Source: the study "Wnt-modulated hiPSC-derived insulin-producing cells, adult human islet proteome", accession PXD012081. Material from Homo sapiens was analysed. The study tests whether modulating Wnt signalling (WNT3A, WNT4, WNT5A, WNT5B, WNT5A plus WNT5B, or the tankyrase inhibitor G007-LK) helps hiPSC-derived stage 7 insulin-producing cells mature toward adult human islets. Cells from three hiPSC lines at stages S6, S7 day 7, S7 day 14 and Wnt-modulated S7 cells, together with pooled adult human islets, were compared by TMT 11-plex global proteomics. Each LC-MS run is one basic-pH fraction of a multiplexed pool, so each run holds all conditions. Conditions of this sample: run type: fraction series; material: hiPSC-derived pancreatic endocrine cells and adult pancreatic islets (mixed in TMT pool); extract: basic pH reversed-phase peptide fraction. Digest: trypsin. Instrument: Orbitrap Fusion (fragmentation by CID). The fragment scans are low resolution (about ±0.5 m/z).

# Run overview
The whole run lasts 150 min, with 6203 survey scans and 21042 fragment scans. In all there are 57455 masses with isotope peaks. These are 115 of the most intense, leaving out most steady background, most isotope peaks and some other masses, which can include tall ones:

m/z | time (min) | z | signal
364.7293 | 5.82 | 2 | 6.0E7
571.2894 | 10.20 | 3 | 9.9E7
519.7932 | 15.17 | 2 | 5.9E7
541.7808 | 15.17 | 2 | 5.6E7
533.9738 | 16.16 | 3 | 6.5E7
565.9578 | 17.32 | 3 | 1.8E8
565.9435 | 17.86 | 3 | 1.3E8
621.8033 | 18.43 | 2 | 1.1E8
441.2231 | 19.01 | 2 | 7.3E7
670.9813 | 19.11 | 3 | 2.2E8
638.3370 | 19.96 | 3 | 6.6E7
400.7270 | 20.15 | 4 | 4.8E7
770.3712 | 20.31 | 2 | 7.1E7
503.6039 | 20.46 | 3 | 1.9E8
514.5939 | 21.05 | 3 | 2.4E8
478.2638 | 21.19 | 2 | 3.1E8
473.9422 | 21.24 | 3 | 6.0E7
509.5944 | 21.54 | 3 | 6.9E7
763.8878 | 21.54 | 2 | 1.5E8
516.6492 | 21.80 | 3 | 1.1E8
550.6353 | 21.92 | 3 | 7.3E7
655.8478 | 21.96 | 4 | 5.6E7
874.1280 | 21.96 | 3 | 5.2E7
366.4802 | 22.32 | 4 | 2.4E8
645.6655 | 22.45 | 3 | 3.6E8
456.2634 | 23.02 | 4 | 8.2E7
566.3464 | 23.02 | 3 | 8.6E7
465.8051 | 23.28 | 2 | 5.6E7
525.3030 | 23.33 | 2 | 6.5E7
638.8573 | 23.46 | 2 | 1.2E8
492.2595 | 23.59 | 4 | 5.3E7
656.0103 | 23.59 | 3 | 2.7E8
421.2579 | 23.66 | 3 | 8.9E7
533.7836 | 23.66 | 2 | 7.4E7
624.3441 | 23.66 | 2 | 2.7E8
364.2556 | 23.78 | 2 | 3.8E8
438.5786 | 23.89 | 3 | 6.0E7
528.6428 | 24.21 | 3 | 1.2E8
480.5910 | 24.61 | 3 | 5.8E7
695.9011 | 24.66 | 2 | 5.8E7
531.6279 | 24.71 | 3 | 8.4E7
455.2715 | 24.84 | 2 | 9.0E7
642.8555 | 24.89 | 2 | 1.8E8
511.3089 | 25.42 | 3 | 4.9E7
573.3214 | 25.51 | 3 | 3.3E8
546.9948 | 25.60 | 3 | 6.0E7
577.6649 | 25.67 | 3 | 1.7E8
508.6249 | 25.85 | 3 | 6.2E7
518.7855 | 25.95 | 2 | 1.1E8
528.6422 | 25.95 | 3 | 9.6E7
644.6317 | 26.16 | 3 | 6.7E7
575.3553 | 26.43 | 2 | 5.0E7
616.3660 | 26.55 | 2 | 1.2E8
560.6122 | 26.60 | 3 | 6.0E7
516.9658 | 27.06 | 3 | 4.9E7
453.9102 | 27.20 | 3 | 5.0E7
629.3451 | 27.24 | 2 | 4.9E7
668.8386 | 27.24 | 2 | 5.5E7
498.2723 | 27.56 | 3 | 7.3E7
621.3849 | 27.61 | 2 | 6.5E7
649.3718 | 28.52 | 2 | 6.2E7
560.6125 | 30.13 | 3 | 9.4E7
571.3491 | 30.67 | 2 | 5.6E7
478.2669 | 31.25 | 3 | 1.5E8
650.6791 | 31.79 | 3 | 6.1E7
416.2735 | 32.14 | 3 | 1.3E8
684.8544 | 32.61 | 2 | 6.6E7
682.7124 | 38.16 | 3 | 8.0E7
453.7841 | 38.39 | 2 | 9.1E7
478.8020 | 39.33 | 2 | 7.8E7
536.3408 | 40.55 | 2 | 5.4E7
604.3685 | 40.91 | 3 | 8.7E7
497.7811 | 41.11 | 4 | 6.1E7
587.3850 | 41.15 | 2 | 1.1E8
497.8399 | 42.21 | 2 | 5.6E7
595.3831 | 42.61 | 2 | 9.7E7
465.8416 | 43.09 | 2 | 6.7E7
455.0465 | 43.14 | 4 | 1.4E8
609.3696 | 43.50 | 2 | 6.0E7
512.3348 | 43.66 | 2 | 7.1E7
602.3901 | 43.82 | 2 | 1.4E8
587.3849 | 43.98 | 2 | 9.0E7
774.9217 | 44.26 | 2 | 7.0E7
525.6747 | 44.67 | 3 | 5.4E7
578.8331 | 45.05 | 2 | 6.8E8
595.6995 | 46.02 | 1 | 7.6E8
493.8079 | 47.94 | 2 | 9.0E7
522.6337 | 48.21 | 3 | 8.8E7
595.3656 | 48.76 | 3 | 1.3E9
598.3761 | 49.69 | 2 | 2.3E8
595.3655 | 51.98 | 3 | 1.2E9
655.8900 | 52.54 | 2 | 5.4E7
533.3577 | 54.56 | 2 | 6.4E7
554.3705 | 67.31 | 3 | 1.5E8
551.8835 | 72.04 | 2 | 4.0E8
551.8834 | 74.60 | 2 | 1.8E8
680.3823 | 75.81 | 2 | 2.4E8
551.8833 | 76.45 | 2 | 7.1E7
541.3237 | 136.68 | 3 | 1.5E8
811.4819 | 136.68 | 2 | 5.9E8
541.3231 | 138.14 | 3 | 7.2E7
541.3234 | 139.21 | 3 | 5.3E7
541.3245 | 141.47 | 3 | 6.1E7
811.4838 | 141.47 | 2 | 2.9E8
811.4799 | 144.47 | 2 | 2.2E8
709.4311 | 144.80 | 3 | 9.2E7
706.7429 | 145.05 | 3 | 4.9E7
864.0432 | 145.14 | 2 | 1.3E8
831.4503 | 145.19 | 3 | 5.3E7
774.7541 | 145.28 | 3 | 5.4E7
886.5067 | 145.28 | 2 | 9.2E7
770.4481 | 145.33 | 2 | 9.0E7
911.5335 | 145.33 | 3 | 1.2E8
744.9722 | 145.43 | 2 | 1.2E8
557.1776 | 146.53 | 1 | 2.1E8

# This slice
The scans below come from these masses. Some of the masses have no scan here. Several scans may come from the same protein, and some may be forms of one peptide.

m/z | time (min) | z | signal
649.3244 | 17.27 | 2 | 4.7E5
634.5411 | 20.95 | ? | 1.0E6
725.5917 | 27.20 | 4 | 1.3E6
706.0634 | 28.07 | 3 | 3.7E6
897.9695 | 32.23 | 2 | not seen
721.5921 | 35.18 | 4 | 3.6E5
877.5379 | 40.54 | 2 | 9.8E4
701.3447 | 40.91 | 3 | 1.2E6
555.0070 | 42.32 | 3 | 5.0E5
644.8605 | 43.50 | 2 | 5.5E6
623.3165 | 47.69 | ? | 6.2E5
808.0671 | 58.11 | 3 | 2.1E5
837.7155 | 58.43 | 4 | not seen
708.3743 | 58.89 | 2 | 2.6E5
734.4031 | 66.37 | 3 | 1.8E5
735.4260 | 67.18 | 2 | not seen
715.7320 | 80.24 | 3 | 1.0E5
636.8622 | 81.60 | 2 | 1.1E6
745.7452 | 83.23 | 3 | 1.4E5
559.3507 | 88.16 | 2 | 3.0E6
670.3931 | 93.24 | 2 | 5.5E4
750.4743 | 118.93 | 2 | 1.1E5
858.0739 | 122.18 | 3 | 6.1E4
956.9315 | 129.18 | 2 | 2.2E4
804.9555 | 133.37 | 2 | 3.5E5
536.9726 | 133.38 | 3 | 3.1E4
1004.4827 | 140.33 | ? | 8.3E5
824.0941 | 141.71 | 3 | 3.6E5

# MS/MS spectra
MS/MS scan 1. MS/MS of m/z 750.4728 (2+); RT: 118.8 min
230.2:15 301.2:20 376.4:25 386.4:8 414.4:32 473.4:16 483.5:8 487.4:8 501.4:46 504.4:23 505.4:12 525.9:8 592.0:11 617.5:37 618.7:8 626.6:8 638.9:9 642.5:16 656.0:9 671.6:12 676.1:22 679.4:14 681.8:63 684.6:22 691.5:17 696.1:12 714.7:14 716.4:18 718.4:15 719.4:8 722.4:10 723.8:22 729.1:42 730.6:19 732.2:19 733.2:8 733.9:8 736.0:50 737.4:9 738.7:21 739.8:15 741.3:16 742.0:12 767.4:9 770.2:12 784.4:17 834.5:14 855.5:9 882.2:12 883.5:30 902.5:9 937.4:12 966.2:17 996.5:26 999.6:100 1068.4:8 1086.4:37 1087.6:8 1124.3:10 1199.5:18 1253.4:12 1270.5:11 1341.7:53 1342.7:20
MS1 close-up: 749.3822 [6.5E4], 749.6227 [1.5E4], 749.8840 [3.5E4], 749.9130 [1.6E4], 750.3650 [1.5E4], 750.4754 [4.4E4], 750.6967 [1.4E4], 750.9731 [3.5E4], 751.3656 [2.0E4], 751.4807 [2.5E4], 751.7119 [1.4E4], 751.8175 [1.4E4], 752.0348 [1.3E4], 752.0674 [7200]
Hits:
* [+229.1629]-ALSPWVIQK[+229.1629]: very high
Source protein: Bile salt-activated lipase (CEL, P19835)
Assigned peaks: 376.4 -> y(1), 504.4 -> y(2), 617.5 -> y(3), 716.4 -> y(4), 902.5 -> y(5), 999.6 -> y(6), 1086.4 -> y(7), 1199.5 -> y(8), 301.2 -> b(1), 414.4 -> b(2), 501.4 -> b(3), 784.4 -> b(5), 883.5 -> b(6), 996.5 -> b(7), 487.4 -> y(2)-NH3, 483.5 -> b(3)-H2O, 386.4 -> a(2), 473.4 -> a(3), 741.3 -> prec-H2O²⁺, 618.7 -> y(3)+i, 1087.6 -> y(7)+i

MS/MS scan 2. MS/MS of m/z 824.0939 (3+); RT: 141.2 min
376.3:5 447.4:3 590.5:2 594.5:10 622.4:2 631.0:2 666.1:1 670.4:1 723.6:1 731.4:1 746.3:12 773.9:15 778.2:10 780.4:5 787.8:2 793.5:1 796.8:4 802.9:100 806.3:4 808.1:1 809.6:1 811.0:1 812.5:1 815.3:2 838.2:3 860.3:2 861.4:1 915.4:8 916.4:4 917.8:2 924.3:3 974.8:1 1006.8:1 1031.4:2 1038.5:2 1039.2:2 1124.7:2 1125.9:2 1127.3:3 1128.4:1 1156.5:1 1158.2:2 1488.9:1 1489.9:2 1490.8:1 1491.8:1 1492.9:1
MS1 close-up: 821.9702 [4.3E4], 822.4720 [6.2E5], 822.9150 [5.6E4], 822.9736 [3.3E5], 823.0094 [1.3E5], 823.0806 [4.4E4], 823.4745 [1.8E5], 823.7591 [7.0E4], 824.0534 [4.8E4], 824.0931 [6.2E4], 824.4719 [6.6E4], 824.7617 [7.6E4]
Hits:
* [+229.1629]-TSM[+15.9949]TEEYRVPDGMVGLIIGR via the M+1 peak: very low
Source protein: Far upstream element-binding protein 2 (KHSRP, Q92945), if the peptide is right
Assigned peaks: 915.4 -> y(9), 1127.3 -> y(11), 838.2 -> y(15)²⁺, 924.3 -> b(6), 806.3 -> b(12)²⁺, 778.2 -> b(11)²⁺ or b(5)-NH3, 916.4 -> y(9)+i, 1128.4 -> y(11)+i

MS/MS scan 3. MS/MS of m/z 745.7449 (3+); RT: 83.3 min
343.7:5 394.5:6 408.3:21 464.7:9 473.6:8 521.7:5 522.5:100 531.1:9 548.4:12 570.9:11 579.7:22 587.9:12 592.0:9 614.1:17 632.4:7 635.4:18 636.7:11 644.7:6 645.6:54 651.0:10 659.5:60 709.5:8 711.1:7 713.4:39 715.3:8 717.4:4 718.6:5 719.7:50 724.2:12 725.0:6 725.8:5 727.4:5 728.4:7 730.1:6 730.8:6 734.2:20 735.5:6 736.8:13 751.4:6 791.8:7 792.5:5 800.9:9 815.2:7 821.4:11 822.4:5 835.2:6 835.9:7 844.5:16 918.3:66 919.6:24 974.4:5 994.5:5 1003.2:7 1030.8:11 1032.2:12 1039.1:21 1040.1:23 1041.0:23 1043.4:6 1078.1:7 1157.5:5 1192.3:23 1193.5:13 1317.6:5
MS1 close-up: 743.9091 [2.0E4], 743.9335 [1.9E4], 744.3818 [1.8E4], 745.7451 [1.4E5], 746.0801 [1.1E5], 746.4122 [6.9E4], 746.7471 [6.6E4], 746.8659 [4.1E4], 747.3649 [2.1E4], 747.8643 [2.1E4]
Hits:
* [+229.1629]-K[+229.1629]VELDNC[+57.0215]PSVSPYLR: very high
Source protein: Beta-1,4-galactosyltransferase 4 (B4GALT4, O60513)
Assigned peaks: 548.4 -> y(4), 635.4 -> y(5), 734.2 -> y(6), 821.4 -> y(7), 918.3 -> y(8), 1192.3 -> y(10), 343.7 -> b(2)²⁺, 815.2 -> b(3), 408.3 -> b(3)²⁺, 464.7 -> b(4)²⁺, 1043.4 -> b(5), 522.5 -> b(5)²⁺, 1157.5 -> b(6), 579.7 -> b(6)²⁺, 1317.6 -> b(7), 659.5 -> b(7)²⁺, 751.4 -> b(9)²⁺, 800.9 -> b(10)²⁺, 844.5 -> b(11)²⁺, 974.4 -> b(13)²⁺, 1030.8 -> b(14)²⁺, 645.6 -> y(11)-H2O²⁺ or y(11)-NH3²⁺, 822.4 -> y(7)+i, 1193.5 -> y(10)+i

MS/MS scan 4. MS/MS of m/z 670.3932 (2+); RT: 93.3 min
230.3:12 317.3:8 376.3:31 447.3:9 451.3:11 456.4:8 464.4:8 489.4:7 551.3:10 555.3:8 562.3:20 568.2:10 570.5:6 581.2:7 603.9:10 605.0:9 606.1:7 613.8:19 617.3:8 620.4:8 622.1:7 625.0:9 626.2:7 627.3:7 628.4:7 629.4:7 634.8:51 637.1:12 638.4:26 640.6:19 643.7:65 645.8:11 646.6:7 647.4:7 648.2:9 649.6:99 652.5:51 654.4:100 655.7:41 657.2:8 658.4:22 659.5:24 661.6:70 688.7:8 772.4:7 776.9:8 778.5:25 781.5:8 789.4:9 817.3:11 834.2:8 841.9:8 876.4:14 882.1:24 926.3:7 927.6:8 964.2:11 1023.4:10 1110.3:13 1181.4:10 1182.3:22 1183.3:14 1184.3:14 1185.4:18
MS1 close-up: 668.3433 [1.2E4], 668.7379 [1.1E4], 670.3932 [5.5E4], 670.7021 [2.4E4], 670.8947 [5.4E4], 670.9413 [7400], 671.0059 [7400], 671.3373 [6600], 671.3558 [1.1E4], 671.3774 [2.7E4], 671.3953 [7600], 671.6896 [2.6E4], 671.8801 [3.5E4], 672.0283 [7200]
Hits:
* [+229.1629]-SFSNLWK[+229.1629]: high
Source protein: Zinc finger protein 574 (ZNF574, Q6ZN55)
Assigned peaks: 376.3 -> y(1), 562.3 -> y(2), 789.4 -> y(4), 876.4 -> y(5), 1023.4 -> y(6), 317.3 -> b(1), 464.4 -> b(2), 551.3 -> b(3), 778.5 -> b(5), 658.4 -> y(3)-NH3, 772.4 -> y(4)-NH3, 661.6 -> prec-H2O²⁺

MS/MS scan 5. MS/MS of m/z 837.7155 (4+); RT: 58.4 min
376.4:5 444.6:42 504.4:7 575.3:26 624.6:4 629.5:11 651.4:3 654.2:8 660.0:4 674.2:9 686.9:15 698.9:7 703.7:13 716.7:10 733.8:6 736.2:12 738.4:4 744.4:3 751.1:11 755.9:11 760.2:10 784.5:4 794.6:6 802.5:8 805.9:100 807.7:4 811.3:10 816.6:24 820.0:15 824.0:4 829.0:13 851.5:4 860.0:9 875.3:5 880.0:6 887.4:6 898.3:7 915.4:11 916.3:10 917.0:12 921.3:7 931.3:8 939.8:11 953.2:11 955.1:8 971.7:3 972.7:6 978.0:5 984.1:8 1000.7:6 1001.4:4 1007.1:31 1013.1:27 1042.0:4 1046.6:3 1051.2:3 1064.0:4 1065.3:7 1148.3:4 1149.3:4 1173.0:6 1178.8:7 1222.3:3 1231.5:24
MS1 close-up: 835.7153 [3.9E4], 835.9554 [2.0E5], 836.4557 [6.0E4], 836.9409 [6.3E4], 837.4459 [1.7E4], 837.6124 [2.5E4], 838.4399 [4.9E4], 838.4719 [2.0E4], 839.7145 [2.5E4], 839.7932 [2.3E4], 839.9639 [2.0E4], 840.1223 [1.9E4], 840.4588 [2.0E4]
Hits:
* [+229.1629]-K[+229.1629]ALQENDNVC[+57.0215]AQLSAGSTDPGK[+229.1629]K[+229.1629]: very high
Source protein: CCR4-NOT transcription complex subunit 10 (CNOT10, Q9H9A5)
Assigned peaks: 376.4 -> y(1), 444.6 -> y(4)²⁺, 703.7 -> y(10)²⁺, 760.2 -> y(11)²⁺, 824.0 -> y(12)²⁺, 939.8 -> y(14)²⁺, 629.5 -> b(7)²⁺, 686.9 -> b(8)²⁺, 851.5 -> b(11)²⁺, 1051.2 -> b(15)²⁺, 1231.5 -> b(19)²⁺, 751.1 -> y(11)-H2O²⁺, 736.2 -> b(9)²⁺ or y(17)³⁺, 915.4 -> b(12)²⁺ or y(22)-H2O³⁺

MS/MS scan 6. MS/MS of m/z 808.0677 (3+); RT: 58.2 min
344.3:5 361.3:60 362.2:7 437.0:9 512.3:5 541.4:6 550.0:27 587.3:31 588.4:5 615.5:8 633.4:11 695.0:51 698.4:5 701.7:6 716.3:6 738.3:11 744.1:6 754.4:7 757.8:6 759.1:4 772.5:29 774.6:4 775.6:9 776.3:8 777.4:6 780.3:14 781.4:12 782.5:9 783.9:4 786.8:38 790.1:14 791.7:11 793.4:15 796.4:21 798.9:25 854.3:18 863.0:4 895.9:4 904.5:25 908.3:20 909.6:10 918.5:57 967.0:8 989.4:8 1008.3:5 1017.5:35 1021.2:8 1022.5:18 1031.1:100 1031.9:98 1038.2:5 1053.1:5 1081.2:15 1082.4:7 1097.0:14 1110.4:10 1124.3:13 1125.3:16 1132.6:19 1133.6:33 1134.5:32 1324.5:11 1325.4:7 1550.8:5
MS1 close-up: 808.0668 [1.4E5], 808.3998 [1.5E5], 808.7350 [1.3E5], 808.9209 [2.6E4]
Hits:
* [+229.1629]-SQSTFQLSSEPEREPEWR: very high
Source protein: Protein Shroom3 (SHROOM3, Q8TF72)
Assigned peaks: 361.3 -> y(2), 587.3 -> y(4), 716.3 -> y(5), 437.0 -> y(6)²⁺, 550.0 -> y(8)²⁺, 757.8 -> y(12)²⁺, 895.9 -> y(14)²⁺, 989.4 -> y(16)²⁺, 633.4 -> b(4), 780.3 -> b(5), 908.3 -> b(6), 1324.5 -> b(10), 1550.8 -> b(12), 776.3 -> b(12)²⁺, 918.5 -> b(14)²⁺, 967.0 -> b(15)²⁺, 1031.1 -> b(16)²⁺, 1124.3 -> b(17)²⁺, 344.3 -> y(2)-NH3, 698.4 -> y(5)-H2O, 909.6 -> b(14)-H2O²⁺, 1022.5 -> b(16)-H2O²⁺, 854.3 -> b(13)²⁺ or y(6)-H2O, 362.2 -> y(2)+i, 588.4 -> y(4)+i, 1325.4 -> b(10)+i

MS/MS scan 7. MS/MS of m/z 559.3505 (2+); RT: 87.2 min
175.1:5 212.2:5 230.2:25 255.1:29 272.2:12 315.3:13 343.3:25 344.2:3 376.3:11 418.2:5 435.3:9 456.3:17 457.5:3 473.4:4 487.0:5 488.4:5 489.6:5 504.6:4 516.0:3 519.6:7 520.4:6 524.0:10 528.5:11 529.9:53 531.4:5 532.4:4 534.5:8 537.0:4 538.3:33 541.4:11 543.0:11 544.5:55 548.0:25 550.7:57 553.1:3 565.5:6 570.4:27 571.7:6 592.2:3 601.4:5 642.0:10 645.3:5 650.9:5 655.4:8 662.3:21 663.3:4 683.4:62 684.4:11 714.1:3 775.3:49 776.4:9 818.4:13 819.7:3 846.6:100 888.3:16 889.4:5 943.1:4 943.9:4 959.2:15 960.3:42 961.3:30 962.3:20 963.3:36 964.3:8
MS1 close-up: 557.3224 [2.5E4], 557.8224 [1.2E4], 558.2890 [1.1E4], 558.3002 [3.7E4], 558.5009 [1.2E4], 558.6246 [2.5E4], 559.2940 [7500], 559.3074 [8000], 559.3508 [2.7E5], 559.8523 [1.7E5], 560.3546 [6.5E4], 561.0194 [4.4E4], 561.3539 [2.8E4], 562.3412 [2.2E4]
Hits:
* [+229.1629]-LLNLYPR: very high
Source protein: Dihydropyrimidinase-related protein 5 (DPYSL5, Q9BPU6)
Assigned peaks: 175.1 -> y(1), 272.2 -> y(2), 435.3 -> y(3), 662.3 -> y(5), 775.3 -> y(6), 343.3 -> b(1), 456.3 -> b(2), 570.4 -> b(3), 683.4 -> b(4), 846.6 -> b(5), 255.1 -> y(2)-NH3, 418.2 -> y(3)-NH3, 531.4 -> y(4)-NH3, 645.3 -> y(5)-NH3, 315.3 -> a(1), 550.7 -> prec-H2O²⁺, 457.5 -> b(2)+i, 663.3 -> y(5)+i, 684.4 -> b(4)+i, 776.4 -> y(6)+i

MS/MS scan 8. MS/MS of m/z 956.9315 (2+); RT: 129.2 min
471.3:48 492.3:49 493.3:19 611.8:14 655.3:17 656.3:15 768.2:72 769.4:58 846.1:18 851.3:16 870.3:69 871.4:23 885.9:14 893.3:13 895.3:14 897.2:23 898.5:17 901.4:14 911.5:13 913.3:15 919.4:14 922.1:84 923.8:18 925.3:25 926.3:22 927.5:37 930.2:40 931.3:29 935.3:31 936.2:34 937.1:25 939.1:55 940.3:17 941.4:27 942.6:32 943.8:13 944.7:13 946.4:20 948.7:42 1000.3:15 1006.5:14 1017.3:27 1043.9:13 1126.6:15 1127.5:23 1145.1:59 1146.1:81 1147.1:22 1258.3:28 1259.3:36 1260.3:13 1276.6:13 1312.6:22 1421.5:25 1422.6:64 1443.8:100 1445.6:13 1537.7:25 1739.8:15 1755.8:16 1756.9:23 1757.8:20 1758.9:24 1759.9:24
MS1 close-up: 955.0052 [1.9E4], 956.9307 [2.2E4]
Hits:
* [+229.1629]-FDYSQC[+57.0215]DIWYMR: high
Source protein: Polycomb protein EED (EED, O75530)
Assigned peaks: 768.2 -> y(5), 1421.5 -> y(10), 492.3 -> b(2), 870.3 -> b(5), 1145.1 -> b(7), 1127.5 -> b(7)-H2O, 655.3 -> y(4) or b(3), 1258.3 -> y(9) or b(8), 948.7 -> prec-NH3²⁺, 493.3 -> b(2)+i, 871.4 -> b(5)+i

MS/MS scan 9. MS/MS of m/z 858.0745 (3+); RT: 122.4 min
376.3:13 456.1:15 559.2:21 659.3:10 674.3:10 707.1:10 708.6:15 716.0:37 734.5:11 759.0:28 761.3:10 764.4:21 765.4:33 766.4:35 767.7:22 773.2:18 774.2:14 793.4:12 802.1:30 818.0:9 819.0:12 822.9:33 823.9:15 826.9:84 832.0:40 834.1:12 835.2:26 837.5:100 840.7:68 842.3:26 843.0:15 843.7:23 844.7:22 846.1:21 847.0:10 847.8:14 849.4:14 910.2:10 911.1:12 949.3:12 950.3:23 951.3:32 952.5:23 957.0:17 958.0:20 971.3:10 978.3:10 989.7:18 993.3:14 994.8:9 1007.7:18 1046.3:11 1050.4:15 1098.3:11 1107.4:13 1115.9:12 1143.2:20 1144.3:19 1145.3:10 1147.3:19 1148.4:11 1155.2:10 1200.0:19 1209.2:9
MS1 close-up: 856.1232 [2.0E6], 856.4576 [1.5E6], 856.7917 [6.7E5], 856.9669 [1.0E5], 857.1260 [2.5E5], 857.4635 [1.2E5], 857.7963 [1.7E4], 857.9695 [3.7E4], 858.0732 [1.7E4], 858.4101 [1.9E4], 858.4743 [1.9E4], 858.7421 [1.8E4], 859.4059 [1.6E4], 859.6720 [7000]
Hits:
* [+229.1629]-LSEPWEGDFQEDHNANLWR: very high
Source protein: Protein Shroom3 (SHROOM3, Q8TF72)
Assigned peaks: 659.3 -> y(5), 773.2 -> y(6), 910.2 -> y(7), 1007.7 -> y(16)²⁺, 559.2 -> b(3), 842.3 -> b(5), 971.3 -> b(6), 832.0 -> b(12)²⁺, 765.4 -> b(11)-H2O²⁺, 822.9 -> b(12)-H2O²⁺, 456.1 -> y(3)-H2O or y(7)²⁺

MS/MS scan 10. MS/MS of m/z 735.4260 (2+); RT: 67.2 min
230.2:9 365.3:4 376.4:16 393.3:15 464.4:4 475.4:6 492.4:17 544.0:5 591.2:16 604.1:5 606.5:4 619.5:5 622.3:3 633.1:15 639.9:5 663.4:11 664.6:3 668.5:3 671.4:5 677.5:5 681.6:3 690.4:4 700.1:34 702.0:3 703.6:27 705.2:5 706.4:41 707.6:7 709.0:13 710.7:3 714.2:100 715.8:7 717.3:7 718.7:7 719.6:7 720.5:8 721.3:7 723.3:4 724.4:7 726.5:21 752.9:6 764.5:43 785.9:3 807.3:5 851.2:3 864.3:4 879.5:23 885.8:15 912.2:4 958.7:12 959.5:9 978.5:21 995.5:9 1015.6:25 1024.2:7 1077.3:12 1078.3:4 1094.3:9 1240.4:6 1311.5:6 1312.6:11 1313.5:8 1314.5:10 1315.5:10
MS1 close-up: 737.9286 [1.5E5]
Hits:
* [+229.1629]-YVVDTGMVK[+229.1629]: very high
Source protein: ATP-dependent RNA helicase DHX33 (DHX33, Q9H6R0)
Assigned peaks: 376.4 -> y(1), 475.4 -> y(2), 606.5 -> y(3), 663.4 -> y(4), 764.5 -> y(5), 879.5 -> y(6), 978.5 -> y(7), 393.3 -> b(1), 492.4 -> b(2), 591.2 -> b(3), 706.4 -> b(4), 807.3 -> b(5), 864.3 -> b(6), 995.5 -> b(7), 365.3 -> a(1), 464.4 -> a(2), 726.5 -> prec-H2O²⁺, 707.6 -> b(4)+i

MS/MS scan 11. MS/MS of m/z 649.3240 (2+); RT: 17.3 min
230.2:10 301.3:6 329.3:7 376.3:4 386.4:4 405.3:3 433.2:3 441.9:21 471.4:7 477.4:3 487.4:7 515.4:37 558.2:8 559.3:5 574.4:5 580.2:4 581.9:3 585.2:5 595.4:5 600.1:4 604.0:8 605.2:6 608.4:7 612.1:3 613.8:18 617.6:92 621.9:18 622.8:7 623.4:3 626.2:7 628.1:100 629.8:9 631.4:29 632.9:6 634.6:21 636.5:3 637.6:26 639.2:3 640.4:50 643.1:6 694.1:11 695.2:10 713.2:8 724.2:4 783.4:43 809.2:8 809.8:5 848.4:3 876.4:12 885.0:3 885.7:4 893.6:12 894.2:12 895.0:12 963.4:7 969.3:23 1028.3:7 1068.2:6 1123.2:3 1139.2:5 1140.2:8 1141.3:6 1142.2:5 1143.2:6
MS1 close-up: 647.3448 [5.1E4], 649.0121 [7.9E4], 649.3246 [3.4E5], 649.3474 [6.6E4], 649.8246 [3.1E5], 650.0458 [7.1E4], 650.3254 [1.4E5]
Hits:
* [+229.1629]-VGEPTYSC[+57.0215]R: very high
Source protein: E3 ubiquitin-protein ligase UBR2 (UBR2, Q8IWV8)
Assigned peaks: 585.2 -> y(4), 783.4 -> y(6), 969.3 -> y(8), 329.3 -> b(1), 386.4 -> b(2), 515.4 -> b(3), 713.2 -> b(5), 876.4 -> b(6), 963.4 -> b(7), 894.2 -> y(7)-H2O, 301.3 -> a(1), 640.4 -> prec-H2O²⁺

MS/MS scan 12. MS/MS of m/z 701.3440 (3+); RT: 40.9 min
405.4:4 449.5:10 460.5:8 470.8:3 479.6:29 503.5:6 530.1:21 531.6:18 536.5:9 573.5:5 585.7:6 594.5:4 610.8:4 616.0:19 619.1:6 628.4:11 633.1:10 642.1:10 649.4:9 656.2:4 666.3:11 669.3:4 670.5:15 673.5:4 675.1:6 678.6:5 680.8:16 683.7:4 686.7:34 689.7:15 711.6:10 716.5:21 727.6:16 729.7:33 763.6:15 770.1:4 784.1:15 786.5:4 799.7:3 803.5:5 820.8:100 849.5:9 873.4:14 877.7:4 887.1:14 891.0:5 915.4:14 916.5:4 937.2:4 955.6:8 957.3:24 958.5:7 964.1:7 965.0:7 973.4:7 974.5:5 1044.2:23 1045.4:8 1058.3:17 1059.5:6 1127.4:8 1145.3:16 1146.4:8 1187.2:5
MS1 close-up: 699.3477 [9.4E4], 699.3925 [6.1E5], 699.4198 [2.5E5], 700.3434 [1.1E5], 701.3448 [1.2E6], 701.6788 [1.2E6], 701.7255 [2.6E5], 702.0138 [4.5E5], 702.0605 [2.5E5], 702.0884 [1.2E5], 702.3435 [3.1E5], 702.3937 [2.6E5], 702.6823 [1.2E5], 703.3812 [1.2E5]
Hits:
* [+229.1629]-TEAPTWETHGNLMTER: very high
Source protein: Nucleoporin NUP188 (NUP188, Q5SRE5)
Assigned peaks: 536.5 -> y(4), 649.4 -> y(5), 763.6 -> y(6), 820.8 -> y(7), 957.3 -> y(8), 479.6 -> y(8)²⁺, 530.1 -> y(9)²⁺, 594.5 -> y(10)²⁺, 786.5 -> y(13)²⁺, 628.4 -> b(4), 915.4 -> b(6), 573.5 -> b(8)²⁺, 642.1 -> b(9)²⁺, 670.5 -> b(10)²⁺, 727.6 -> b(11)²⁺, 784.1 -> b(12)²⁺, 849.5 -> b(13)²⁺, 729.7 -> b(5) or y(12)-NH3²⁺, 916.5 -> b(6)+i

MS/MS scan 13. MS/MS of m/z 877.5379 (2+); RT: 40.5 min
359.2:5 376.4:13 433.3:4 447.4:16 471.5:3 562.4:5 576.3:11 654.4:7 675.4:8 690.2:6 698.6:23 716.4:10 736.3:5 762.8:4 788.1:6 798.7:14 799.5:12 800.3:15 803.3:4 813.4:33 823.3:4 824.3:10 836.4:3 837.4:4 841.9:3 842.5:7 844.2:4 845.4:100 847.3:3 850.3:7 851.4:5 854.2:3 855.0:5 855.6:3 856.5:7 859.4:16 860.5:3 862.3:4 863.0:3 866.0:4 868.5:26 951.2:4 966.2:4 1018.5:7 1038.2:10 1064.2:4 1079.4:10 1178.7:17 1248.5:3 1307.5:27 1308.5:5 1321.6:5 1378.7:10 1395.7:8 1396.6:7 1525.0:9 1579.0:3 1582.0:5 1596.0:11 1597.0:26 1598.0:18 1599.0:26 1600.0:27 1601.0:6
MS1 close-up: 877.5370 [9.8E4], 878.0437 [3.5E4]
Hits:
* [+229.1629]-EK[+229.1629]YSLVEAK[+229.1629]: very high
Source protein: Desmoplakin (DSP, P15924)
Assigned peaks: 376.4 -> y(1), 447.4 -> y(2), 576.3 -> y(3), 675.4 -> y(4), 1038.2 -> y(7), 1395.7 -> y(8), 716.4 -> b(2), 1079.4 -> b(5), 1178.7 -> b(6), 1307.5 -> b(7), 1378.7 -> b(8), 862.3 -> b(3)-NH3, 698.6 -> y(8)²⁺ or b(2)-H2O, 868.5 -> prec-H2O²⁺, 1308.5 -> b(7)+i, 1396.6 -> y(8)+i

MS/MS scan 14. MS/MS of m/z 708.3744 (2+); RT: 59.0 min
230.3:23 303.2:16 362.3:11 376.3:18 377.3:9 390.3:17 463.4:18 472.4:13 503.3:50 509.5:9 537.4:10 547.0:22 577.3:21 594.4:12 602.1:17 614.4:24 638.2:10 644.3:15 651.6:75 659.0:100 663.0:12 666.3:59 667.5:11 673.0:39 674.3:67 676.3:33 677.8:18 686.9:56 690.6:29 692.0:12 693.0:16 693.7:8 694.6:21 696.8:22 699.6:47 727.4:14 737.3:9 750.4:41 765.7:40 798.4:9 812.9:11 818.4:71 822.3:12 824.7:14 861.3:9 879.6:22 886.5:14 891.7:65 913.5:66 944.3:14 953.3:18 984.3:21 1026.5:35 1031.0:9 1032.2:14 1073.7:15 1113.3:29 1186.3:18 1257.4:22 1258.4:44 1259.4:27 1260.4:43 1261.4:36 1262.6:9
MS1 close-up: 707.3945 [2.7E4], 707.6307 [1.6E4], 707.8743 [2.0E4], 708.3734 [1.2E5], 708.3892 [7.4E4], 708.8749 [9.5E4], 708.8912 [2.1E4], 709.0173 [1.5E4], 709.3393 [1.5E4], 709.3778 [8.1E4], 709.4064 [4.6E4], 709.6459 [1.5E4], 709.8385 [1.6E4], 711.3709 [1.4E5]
Hits:
* [+229.1629]-C[+57.0215]FEVGMSK[+229.1629]: very high
Source protein: Retinoic acid receptor alpha (RARA, P10276) (or a close relative)
Assigned peaks: 376.3 -> y(1), 463.4 -> y(2), 594.4 -> y(3), 651.6 -> y(4), 750.4 -> y(5), 879.6 -> y(6), 1026.5 -> y(7), 390.3 -> b(1), 537.4 -> b(2), 666.3 -> b(3), 822.3 -> b(5), 953.3 -> b(6), 577.3 -> y(3)-NH3, 362.3 -> a(1), 638.2 -> a(3), 699.6 -> prec-H2O²⁺, 667.5 -> b(3)+i

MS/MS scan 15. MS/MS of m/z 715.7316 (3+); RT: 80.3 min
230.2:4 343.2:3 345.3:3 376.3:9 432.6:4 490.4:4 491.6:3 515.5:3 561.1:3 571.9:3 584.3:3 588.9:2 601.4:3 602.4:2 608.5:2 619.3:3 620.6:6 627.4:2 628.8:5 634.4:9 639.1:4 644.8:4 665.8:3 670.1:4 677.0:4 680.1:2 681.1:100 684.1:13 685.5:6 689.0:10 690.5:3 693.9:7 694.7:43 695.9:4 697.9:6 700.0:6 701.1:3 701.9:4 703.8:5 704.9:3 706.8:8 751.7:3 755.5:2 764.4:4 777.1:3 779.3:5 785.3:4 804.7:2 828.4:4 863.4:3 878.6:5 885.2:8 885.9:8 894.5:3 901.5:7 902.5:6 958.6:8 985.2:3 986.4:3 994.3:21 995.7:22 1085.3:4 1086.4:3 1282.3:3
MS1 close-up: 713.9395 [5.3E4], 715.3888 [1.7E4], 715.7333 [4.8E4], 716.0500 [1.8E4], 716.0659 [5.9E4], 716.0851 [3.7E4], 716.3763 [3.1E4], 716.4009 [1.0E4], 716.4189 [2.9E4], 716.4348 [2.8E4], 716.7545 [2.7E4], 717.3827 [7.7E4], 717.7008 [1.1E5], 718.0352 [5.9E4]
Hits:
* [+229.1629]-IYK[+229.1629]PC[+57.0215]FVC[+57.0215]QDK[+229.1629]: very high
Source protein: Retinoic acid receptor alpha (RARA, P10276)
Assigned peaks: 376.3 -> y(1), 619.3 -> y(3), 878.6 -> y(5), 343.2 -> b(1), 561.1 -> b(5)²⁺, 634.4 -> b(6)²⁺, 684.1 -> b(7)²⁺, 885.2 -> b(10)²⁺, 601.4 -> y(3)-H2O

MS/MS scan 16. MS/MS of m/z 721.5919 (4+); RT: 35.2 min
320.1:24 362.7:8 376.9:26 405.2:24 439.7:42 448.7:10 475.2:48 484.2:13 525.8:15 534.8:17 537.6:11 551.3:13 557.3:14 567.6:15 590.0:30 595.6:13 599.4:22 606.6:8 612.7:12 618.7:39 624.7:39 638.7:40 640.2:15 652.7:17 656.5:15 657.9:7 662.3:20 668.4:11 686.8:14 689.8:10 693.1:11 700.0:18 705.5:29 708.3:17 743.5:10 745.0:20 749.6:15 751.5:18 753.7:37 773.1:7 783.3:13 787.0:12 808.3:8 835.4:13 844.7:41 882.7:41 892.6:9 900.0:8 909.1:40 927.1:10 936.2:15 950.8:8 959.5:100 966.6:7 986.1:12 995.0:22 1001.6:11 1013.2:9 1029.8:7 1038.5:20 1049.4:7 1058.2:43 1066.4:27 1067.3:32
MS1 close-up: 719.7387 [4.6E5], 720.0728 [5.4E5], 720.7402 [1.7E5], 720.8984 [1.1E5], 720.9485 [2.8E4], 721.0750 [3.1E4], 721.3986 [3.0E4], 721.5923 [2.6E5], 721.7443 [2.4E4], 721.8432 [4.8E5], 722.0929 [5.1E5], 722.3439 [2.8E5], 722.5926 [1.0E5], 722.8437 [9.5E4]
Hits:
* [+229.1629]-HSLALGSATEDK[+229.1629]DSMETDDC[+57.0215]SR: very high
Source protein: Nucleoporin NUP188 (NUP188, Q5SRE5)
Assigned peaks: 537.6 -> y(4), 753.7 -> y(6), 882.7 -> y(7), 787.0 -> y(11)²⁺, 844.7 -> y(12)²⁺, 909.1 -> y(13)²⁺, 959.5 -> y(14)²⁺, 995.0 -> y(15)²⁺, 1038.5 -> y(16)²⁺, 693.1 -> y(16)³⁺, 1067.3 -> y(17)²⁺, 567.6 -> b(3), 638.7 -> b(4), 320.1 -> b(4)²⁺, 751.5 -> b(5), 448.7 -> b(7)²⁺, 966.6 -> b(8), 484.2 -> b(8)²⁺, 534.8 -> b(9)²⁺, 656.5 -> b(11)²⁺, 835.4 -> b(12)²⁺, 892.6 -> b(13)²⁺, 936.2 -> b(14)²⁺, 624.7 -> b(14)³⁺, 1001.6 -> b(15)²⁺, 1066.4 -> b(16)²⁺, 657.9 -> y(15)-H2O³⁺, 1029.8 -> y(16)-H2O²⁺

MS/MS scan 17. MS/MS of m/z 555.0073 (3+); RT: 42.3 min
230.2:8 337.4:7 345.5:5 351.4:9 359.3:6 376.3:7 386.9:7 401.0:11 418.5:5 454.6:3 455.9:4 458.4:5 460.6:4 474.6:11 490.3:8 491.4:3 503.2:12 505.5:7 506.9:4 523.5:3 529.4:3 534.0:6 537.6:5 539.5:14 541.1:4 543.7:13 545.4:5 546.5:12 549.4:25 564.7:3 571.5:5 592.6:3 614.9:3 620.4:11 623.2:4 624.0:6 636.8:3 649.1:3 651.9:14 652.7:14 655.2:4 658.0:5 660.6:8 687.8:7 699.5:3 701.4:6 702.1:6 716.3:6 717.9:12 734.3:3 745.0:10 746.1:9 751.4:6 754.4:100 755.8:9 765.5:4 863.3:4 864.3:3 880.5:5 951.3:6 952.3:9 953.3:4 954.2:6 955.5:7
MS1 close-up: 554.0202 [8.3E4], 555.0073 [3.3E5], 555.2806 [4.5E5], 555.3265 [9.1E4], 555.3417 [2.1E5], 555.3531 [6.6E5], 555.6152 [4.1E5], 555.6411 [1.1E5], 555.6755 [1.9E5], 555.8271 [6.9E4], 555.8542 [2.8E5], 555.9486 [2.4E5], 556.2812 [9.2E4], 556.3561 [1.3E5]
Hits:
* [+229.1629]-NK[+229.1629]VFGLQGVSR: very high
Source protein: Dihydropyrimidinase-related protein 1 (CRMP1, Q14194)
Assigned peaks: 546.5 -> y(5), 716.3 -> y(7), 660.6 -> y(10)²⁺, 351.4 -> b(2)²⁺, 401.0 -> b(3)²⁺, 474.6 -> b(4)²⁺, 503.2 -> b(5)²⁺, 745.0 -> b(10)²⁺, 549.4 -> prec-H2O³⁺

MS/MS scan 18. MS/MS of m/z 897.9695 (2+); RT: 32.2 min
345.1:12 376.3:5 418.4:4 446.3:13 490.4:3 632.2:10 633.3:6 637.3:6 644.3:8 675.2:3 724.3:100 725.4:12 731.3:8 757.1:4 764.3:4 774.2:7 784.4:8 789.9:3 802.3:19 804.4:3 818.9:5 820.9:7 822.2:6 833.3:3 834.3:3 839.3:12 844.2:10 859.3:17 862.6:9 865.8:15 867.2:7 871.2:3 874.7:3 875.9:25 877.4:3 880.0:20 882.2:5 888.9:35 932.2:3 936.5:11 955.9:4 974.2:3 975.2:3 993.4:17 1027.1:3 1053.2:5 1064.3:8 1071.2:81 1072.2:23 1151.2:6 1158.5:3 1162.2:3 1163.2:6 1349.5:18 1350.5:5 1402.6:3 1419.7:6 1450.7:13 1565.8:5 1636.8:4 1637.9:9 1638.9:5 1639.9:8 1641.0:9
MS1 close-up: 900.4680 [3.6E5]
Hits:
* [+229.1629]-DTPTSAGPN[+0.9840]SFNK[+229.1629]: very high
Source protein: PEST proteolytic signal-containing nuclear protein (PCNP, Q8WW12)
Assigned peaks: 376.3 -> y(1), 637.3 -> y(3), 724.3 -> y(4), 839.3 -> y(5), 936.5 -> y(6), 993.4 -> y(7), 1349.5 -> y(11), 675.2 -> y(11)²⁺, 1450.7 -> y(12), 345.1 -> b(1), 446.3 -> b(2), 644.3 -> b(4), 731.3 -> b(5), 802.3 -> b(6), 859.3 -> b(7), 1158.5 -> b(10), 1419.7 -> b(12), 822.2 -> y(5)-NH3, 784.4 -> b(6)-H2O, 1402.6 -> b(12)-NH3, 888.9 -> prec-H2O²⁺, 725.4 -> y(4)+i, 1350.5 -> y(11)+i

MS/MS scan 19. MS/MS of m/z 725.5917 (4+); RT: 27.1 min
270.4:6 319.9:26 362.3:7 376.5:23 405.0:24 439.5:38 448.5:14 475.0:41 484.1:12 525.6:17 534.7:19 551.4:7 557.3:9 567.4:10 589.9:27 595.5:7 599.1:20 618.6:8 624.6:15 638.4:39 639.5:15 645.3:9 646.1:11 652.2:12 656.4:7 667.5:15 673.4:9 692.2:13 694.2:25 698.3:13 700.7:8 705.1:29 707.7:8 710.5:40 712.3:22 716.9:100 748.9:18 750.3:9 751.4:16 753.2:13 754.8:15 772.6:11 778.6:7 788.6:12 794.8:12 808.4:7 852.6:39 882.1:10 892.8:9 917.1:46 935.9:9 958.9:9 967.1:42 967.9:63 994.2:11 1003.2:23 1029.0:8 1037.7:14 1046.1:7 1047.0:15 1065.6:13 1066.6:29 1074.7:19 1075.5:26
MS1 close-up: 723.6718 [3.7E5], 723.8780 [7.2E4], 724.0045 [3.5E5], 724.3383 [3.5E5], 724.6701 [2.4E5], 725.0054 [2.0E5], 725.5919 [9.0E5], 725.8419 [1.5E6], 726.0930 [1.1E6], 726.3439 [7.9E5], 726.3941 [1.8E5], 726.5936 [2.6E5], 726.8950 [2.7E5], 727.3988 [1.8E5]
Against scan 16, this peptide measures about 16.00 Da heavier. Recurring here: scan 16's b(5), b(7)²⁺, b(8)²⁺, b(11)²⁺, b(13)²⁺, b(14)²⁺, b(14)³⁺ and y(6). Moved by the same mass, divided by the ion's charge: that scan's y(11)²⁺ to 794.8, y(12)²⁺ to 852.6, y(13)²⁺ to 917.1, y(14)²⁺ to 967.1, y(15)²⁺ to 1003.2.
Hits:
* [+229.1629]-HSLALGSATEDK[+229.1629]DSM[+15.9949]ETDDC[+57.0215]SR: very high
Source protein: Nucleoporin NUP188 (NUP188, Q5SRE5)
Assigned peaks: 652.2 -> y(5), 753.2 -> y(6), 794.8 -> y(11)²⁺, 852.6 -> y(12)²⁺, 917.1 -> y(13)²⁺, 967.1 -> y(14)²⁺, 1003.2 -> y(15)²⁺, 698.3 -> y(16)³⁺, 754.8 -> y(18)³⁺, 778.6 -> y(19)³⁺, 567.4 -> b(3), 638.4 -> b(4), 319.9 -> b(4)²⁺, 751.4 -> b(5), 376.5 -> b(5)²⁺, 808.4 -> b(6), 405.0 -> b(6)²⁺, 448.5 -> b(7)²⁺, 484.1 -> b(8)²⁺, 599.1 -> b(10)²⁺, 656.4 -> b(11)²⁺, 557.3 -> b(12)³⁺, 892.8 -> b(13)²⁺, 595.5 -> b(13)³⁺, 935.9 -> b(14)²⁺, 624.6 -> b(14)³⁺, 750.3 -> b(17)³⁺, 788.6 -> b(18)³⁺, 639.5 -> b(4)+i

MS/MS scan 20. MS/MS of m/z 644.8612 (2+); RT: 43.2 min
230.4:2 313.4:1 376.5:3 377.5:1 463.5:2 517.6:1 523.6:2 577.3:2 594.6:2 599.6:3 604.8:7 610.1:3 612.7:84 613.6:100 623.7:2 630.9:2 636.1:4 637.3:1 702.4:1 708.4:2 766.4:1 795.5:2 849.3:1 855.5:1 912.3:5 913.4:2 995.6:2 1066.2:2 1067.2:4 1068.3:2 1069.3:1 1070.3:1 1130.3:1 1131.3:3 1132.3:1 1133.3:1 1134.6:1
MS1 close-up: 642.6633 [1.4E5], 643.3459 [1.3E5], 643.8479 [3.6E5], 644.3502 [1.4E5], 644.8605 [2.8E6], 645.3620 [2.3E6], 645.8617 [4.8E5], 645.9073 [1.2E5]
Hits:
* [+229.1629]-M[+15.9949]GFNAFK[+229.1629]: high
Source protein: Grancalcin (GCA, P28676)
Assigned peaks: 376.5 -> y(1), 523.6 -> y(2), 708.4 -> y(4), 577.3 -> y(3)-NH3, 636.1 -> prec-H2O²⁺, 377.5 -> y(1)+i

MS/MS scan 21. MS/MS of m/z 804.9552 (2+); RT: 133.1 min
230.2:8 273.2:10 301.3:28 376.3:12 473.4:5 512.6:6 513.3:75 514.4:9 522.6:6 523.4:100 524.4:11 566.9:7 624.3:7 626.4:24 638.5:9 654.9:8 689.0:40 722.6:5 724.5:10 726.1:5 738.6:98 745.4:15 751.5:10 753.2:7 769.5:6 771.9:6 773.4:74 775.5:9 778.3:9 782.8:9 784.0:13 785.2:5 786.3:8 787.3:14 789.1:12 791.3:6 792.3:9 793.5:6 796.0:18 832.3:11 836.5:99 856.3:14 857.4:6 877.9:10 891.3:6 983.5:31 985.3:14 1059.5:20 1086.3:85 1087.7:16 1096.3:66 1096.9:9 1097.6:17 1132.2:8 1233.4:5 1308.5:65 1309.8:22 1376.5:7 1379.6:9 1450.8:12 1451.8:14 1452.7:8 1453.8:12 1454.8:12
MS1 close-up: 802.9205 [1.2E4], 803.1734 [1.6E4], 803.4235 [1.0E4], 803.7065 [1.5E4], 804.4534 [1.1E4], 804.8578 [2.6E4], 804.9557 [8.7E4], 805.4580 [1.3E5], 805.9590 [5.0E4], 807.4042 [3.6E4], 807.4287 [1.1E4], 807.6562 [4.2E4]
Hits:
* [+229.1629]-APDLFPTDFK[+229.1629]: very high
Source protein: Transcription initiation factor IIB (GTF2B, Q00403)
Assigned peaks: 376.3 -> y(1), 523.4 -> y(2), 638.5 -> y(3), 836.5 -> y(5), 983.5 -> y(6), 1096.3 -> y(7), 1308.5 -> y(9), 654.9 -> y(9)²⁺, 301.3 -> b(1), 513.3 -> b(3), 626.4 -> b(4), 773.4 -> b(5), 1086.3 -> b(8), 1233.4 -> b(9), 273.2 -> a(1), 745.4 -> a(5), 796.0 -> prec-H2O²⁺, 514.4 -> b(3)+i, 524.4 -> y(2)+i

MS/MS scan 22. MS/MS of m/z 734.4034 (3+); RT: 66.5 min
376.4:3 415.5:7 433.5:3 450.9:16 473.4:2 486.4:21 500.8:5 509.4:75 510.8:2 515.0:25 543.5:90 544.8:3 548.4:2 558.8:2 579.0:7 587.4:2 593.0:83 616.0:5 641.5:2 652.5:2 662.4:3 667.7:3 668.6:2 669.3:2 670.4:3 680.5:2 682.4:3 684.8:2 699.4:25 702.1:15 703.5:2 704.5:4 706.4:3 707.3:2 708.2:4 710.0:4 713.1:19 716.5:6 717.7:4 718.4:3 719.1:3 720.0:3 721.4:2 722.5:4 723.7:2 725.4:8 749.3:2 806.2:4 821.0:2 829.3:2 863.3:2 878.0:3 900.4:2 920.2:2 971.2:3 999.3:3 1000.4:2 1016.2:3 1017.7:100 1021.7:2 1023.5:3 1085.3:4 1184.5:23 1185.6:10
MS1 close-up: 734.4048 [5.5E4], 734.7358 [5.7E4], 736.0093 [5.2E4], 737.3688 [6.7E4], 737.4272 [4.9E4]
Hits:
* [+229.1629]-TSIVQAAAGGVPGGGSNN[+0.9840]GK[+229.1629]: high
Source protein: PDZ and LIM domain protein 7 (PDLIM7, Q9NR12)
Assigned peaks: 662.4 -> y(4), 749.3 -> y(5), 806.2 -> y(6), 863.3 -> y(7), 1017.7 -> y(9), 509.4 -> y(9)²⁺, 558.8 -> y(10)²⁺, 900.4 -> b(7), 450.9 -> b(7)²⁺, 486.4 -> b(8)²⁺, 515.0 -> b(9)²⁺, 543.5 -> b(10)²⁺, 1184.5 -> b(11), 593.0 -> b(11)²⁺, 999.3 -> y(9)-H2O, 713.1 -> y(15)-H2O²⁺, 1000.4 -> y(9)-H2O+i, 1185.6 -> b(11)+i

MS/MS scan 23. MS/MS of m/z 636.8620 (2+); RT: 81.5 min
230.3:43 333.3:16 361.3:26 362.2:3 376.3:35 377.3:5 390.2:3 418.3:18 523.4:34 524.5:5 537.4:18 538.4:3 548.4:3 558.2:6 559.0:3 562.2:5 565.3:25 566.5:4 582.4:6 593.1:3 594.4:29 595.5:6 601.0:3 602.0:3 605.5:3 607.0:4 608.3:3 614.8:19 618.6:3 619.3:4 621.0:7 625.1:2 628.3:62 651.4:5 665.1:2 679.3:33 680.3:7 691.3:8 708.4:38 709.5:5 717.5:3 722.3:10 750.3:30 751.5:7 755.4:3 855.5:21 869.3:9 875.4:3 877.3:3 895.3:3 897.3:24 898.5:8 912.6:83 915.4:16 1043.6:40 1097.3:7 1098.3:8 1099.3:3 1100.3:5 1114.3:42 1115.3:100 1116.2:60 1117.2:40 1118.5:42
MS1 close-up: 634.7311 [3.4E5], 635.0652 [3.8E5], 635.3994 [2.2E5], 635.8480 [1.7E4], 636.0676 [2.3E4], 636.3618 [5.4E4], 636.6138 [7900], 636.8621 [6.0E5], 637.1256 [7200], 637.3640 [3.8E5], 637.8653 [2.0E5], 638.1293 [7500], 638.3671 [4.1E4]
Compared with scan 20, the neutral mass is about 16.00 Da lighter. Recurring here: scan 20's y(1), y(2) and y(4).
Hits:
* [+229.1629]-MGFNAFK[+229.1629]: very high
Source protein: Grancalcin (GCA, P28676)
Assigned peaks: 376.3 -> y(1), 523.4 -> y(2), 594.4 -> y(3), 708.4 -> y(4), 855.5 -> y(5), 912.6 -> y(6), 361.3 -> b(1), 418.3 -> b(2), 565.3 -> b(3), 679.3 -> b(4), 750.3 -> b(5), 691.3 -> y(4)-NH3, 333.3 -> a(1), 390.2 -> a(2), 537.4 -> a(3), 628.3 -> prec-H2O²⁺, 362.2 -> b(1)+i, 377.3 -> y(1)+i, 524.5 -> y(2)+i, 566.5 -> b(3)+i, 595.5 -> y(3)+i, 680.3 -> b(4)+i, 709.5 -> y(4)+i

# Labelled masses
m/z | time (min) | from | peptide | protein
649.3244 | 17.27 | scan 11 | [+229.1629]-VGEPTYSC[+57.0215]R | UBR2
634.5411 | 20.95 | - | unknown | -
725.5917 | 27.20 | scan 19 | [+229.1629]-HSLALGSATEDK[+229.1629]DSM[+15.9949]ETDDC[+57.0215]SR | NUP188
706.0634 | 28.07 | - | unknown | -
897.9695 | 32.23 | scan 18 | [+229.1629]-DTPTSAGPN[+0.9840]SFNK[+229.1629] | PCNP
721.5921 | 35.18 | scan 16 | [+229.1629]-HSLALGSATEDK[+229.1629]DSMETDDC[+57.0215]SR | NUP188
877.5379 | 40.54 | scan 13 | [+229.1629]-EK[+229.1629]YSLVEAK[+229.1629] | DSP
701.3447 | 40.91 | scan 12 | [+229.1629]-TEAPTWETHGNLMTER | NUP188
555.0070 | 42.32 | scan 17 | [+229.1629]-NK[+229.1629]VFGLQGVSR | CRMP1
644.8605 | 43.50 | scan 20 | [+229.1629]-M[+15.9949]GFNAFK[+229.1629] | GCA
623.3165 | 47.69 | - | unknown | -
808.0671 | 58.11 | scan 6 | [+229.1629]-SQSTFQLSSEPEREPEWR | SHROOM3
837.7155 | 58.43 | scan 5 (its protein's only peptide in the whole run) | [+229.1629]-K[+229.1629]ALQENDNVC[+57.0215]AQLSAGSTDPGK[+229.1629]K[+229.1629] | CNOT10 (rests on one peptide)
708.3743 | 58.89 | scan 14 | [+229.1629]-C[+57.0215]FEVGMSK[+229.1629] | RARA (or a close relative)
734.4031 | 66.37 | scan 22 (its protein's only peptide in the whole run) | [+229.1629]-TSIVQAAAGGVPGGGSNN[+0.9840]GK[+229.1629] | PDLIM7 (rests on one peptide)
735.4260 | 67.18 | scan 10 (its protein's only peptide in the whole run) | [+229.1629]-YVVDTGMVK[+229.1629] | DHX33 (rests on one peptide)
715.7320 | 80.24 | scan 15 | [+229.1629]-IYK[+229.1629]PC[+57.0215]FVC[+57.0215]QDK[+229.1629] | RARA
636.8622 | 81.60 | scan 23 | [+229.1629]-MGFNAFK[+229.1629] | GCA
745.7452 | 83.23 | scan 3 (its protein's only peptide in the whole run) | [+229.1629]-K[+229.1629]VELDNC[+57.0215]PSVSPYLR | B4GALT4 (rests on one peptide)
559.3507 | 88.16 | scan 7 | [+229.1629]-LLNLYPR | DPYSL5
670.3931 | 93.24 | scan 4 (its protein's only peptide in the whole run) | [+229.1629]-SFSNLWK[+229.1629] | ZNF574 (rests on one peptide)
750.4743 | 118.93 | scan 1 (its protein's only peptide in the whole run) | [+229.1629]-ALSPWVIQK[+229.1629] | CEL (rests on one peptide)
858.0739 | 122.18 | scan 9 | [+229.1629]-LSEPWEGDFQEDHNANLWR | SHROOM3
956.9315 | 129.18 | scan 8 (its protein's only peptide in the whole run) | [+229.1629]-FDYSQC[+57.0215]DIWYMR | EED (rests on one peptide)
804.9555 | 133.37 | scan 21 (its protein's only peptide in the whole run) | [+229.1629]-APDLFPTDFK[+229.1629] | GTF2B (rests on one peptide)
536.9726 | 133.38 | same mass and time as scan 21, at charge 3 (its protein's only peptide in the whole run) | [+229.1629]-APDLFPTDFK[+229.1629] | GTF2B (rests on one peptide)
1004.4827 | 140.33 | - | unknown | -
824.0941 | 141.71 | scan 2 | [+229.1629]-TSM[+15.9949]TEEYRVPDGMVGLIIGR via the M+1 peak (only a guess) | KHSRP, if the peptide is right

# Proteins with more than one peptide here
- Scans 6 and 9: 2 peptides of Protein Shroom3 (SHROOM3, Q8TF72). These scans cover residues 622-640 and 888-905 of its 1996 residues.
- Scans 12, 16 and 19: 2 peptides of Nucleoporin NUP188 (NUP188, Q5SRE5). These scans cover residues 183-198 and 1251-1272 of its 1749 residues.
- Scans 14 and 15: 2 peptides of Retinoic acid receptor alpha (RARA, P10276). These scans cover residues 84-94 and 148-155 of its 462 residues. 1 of the peptides could also come from a close relative.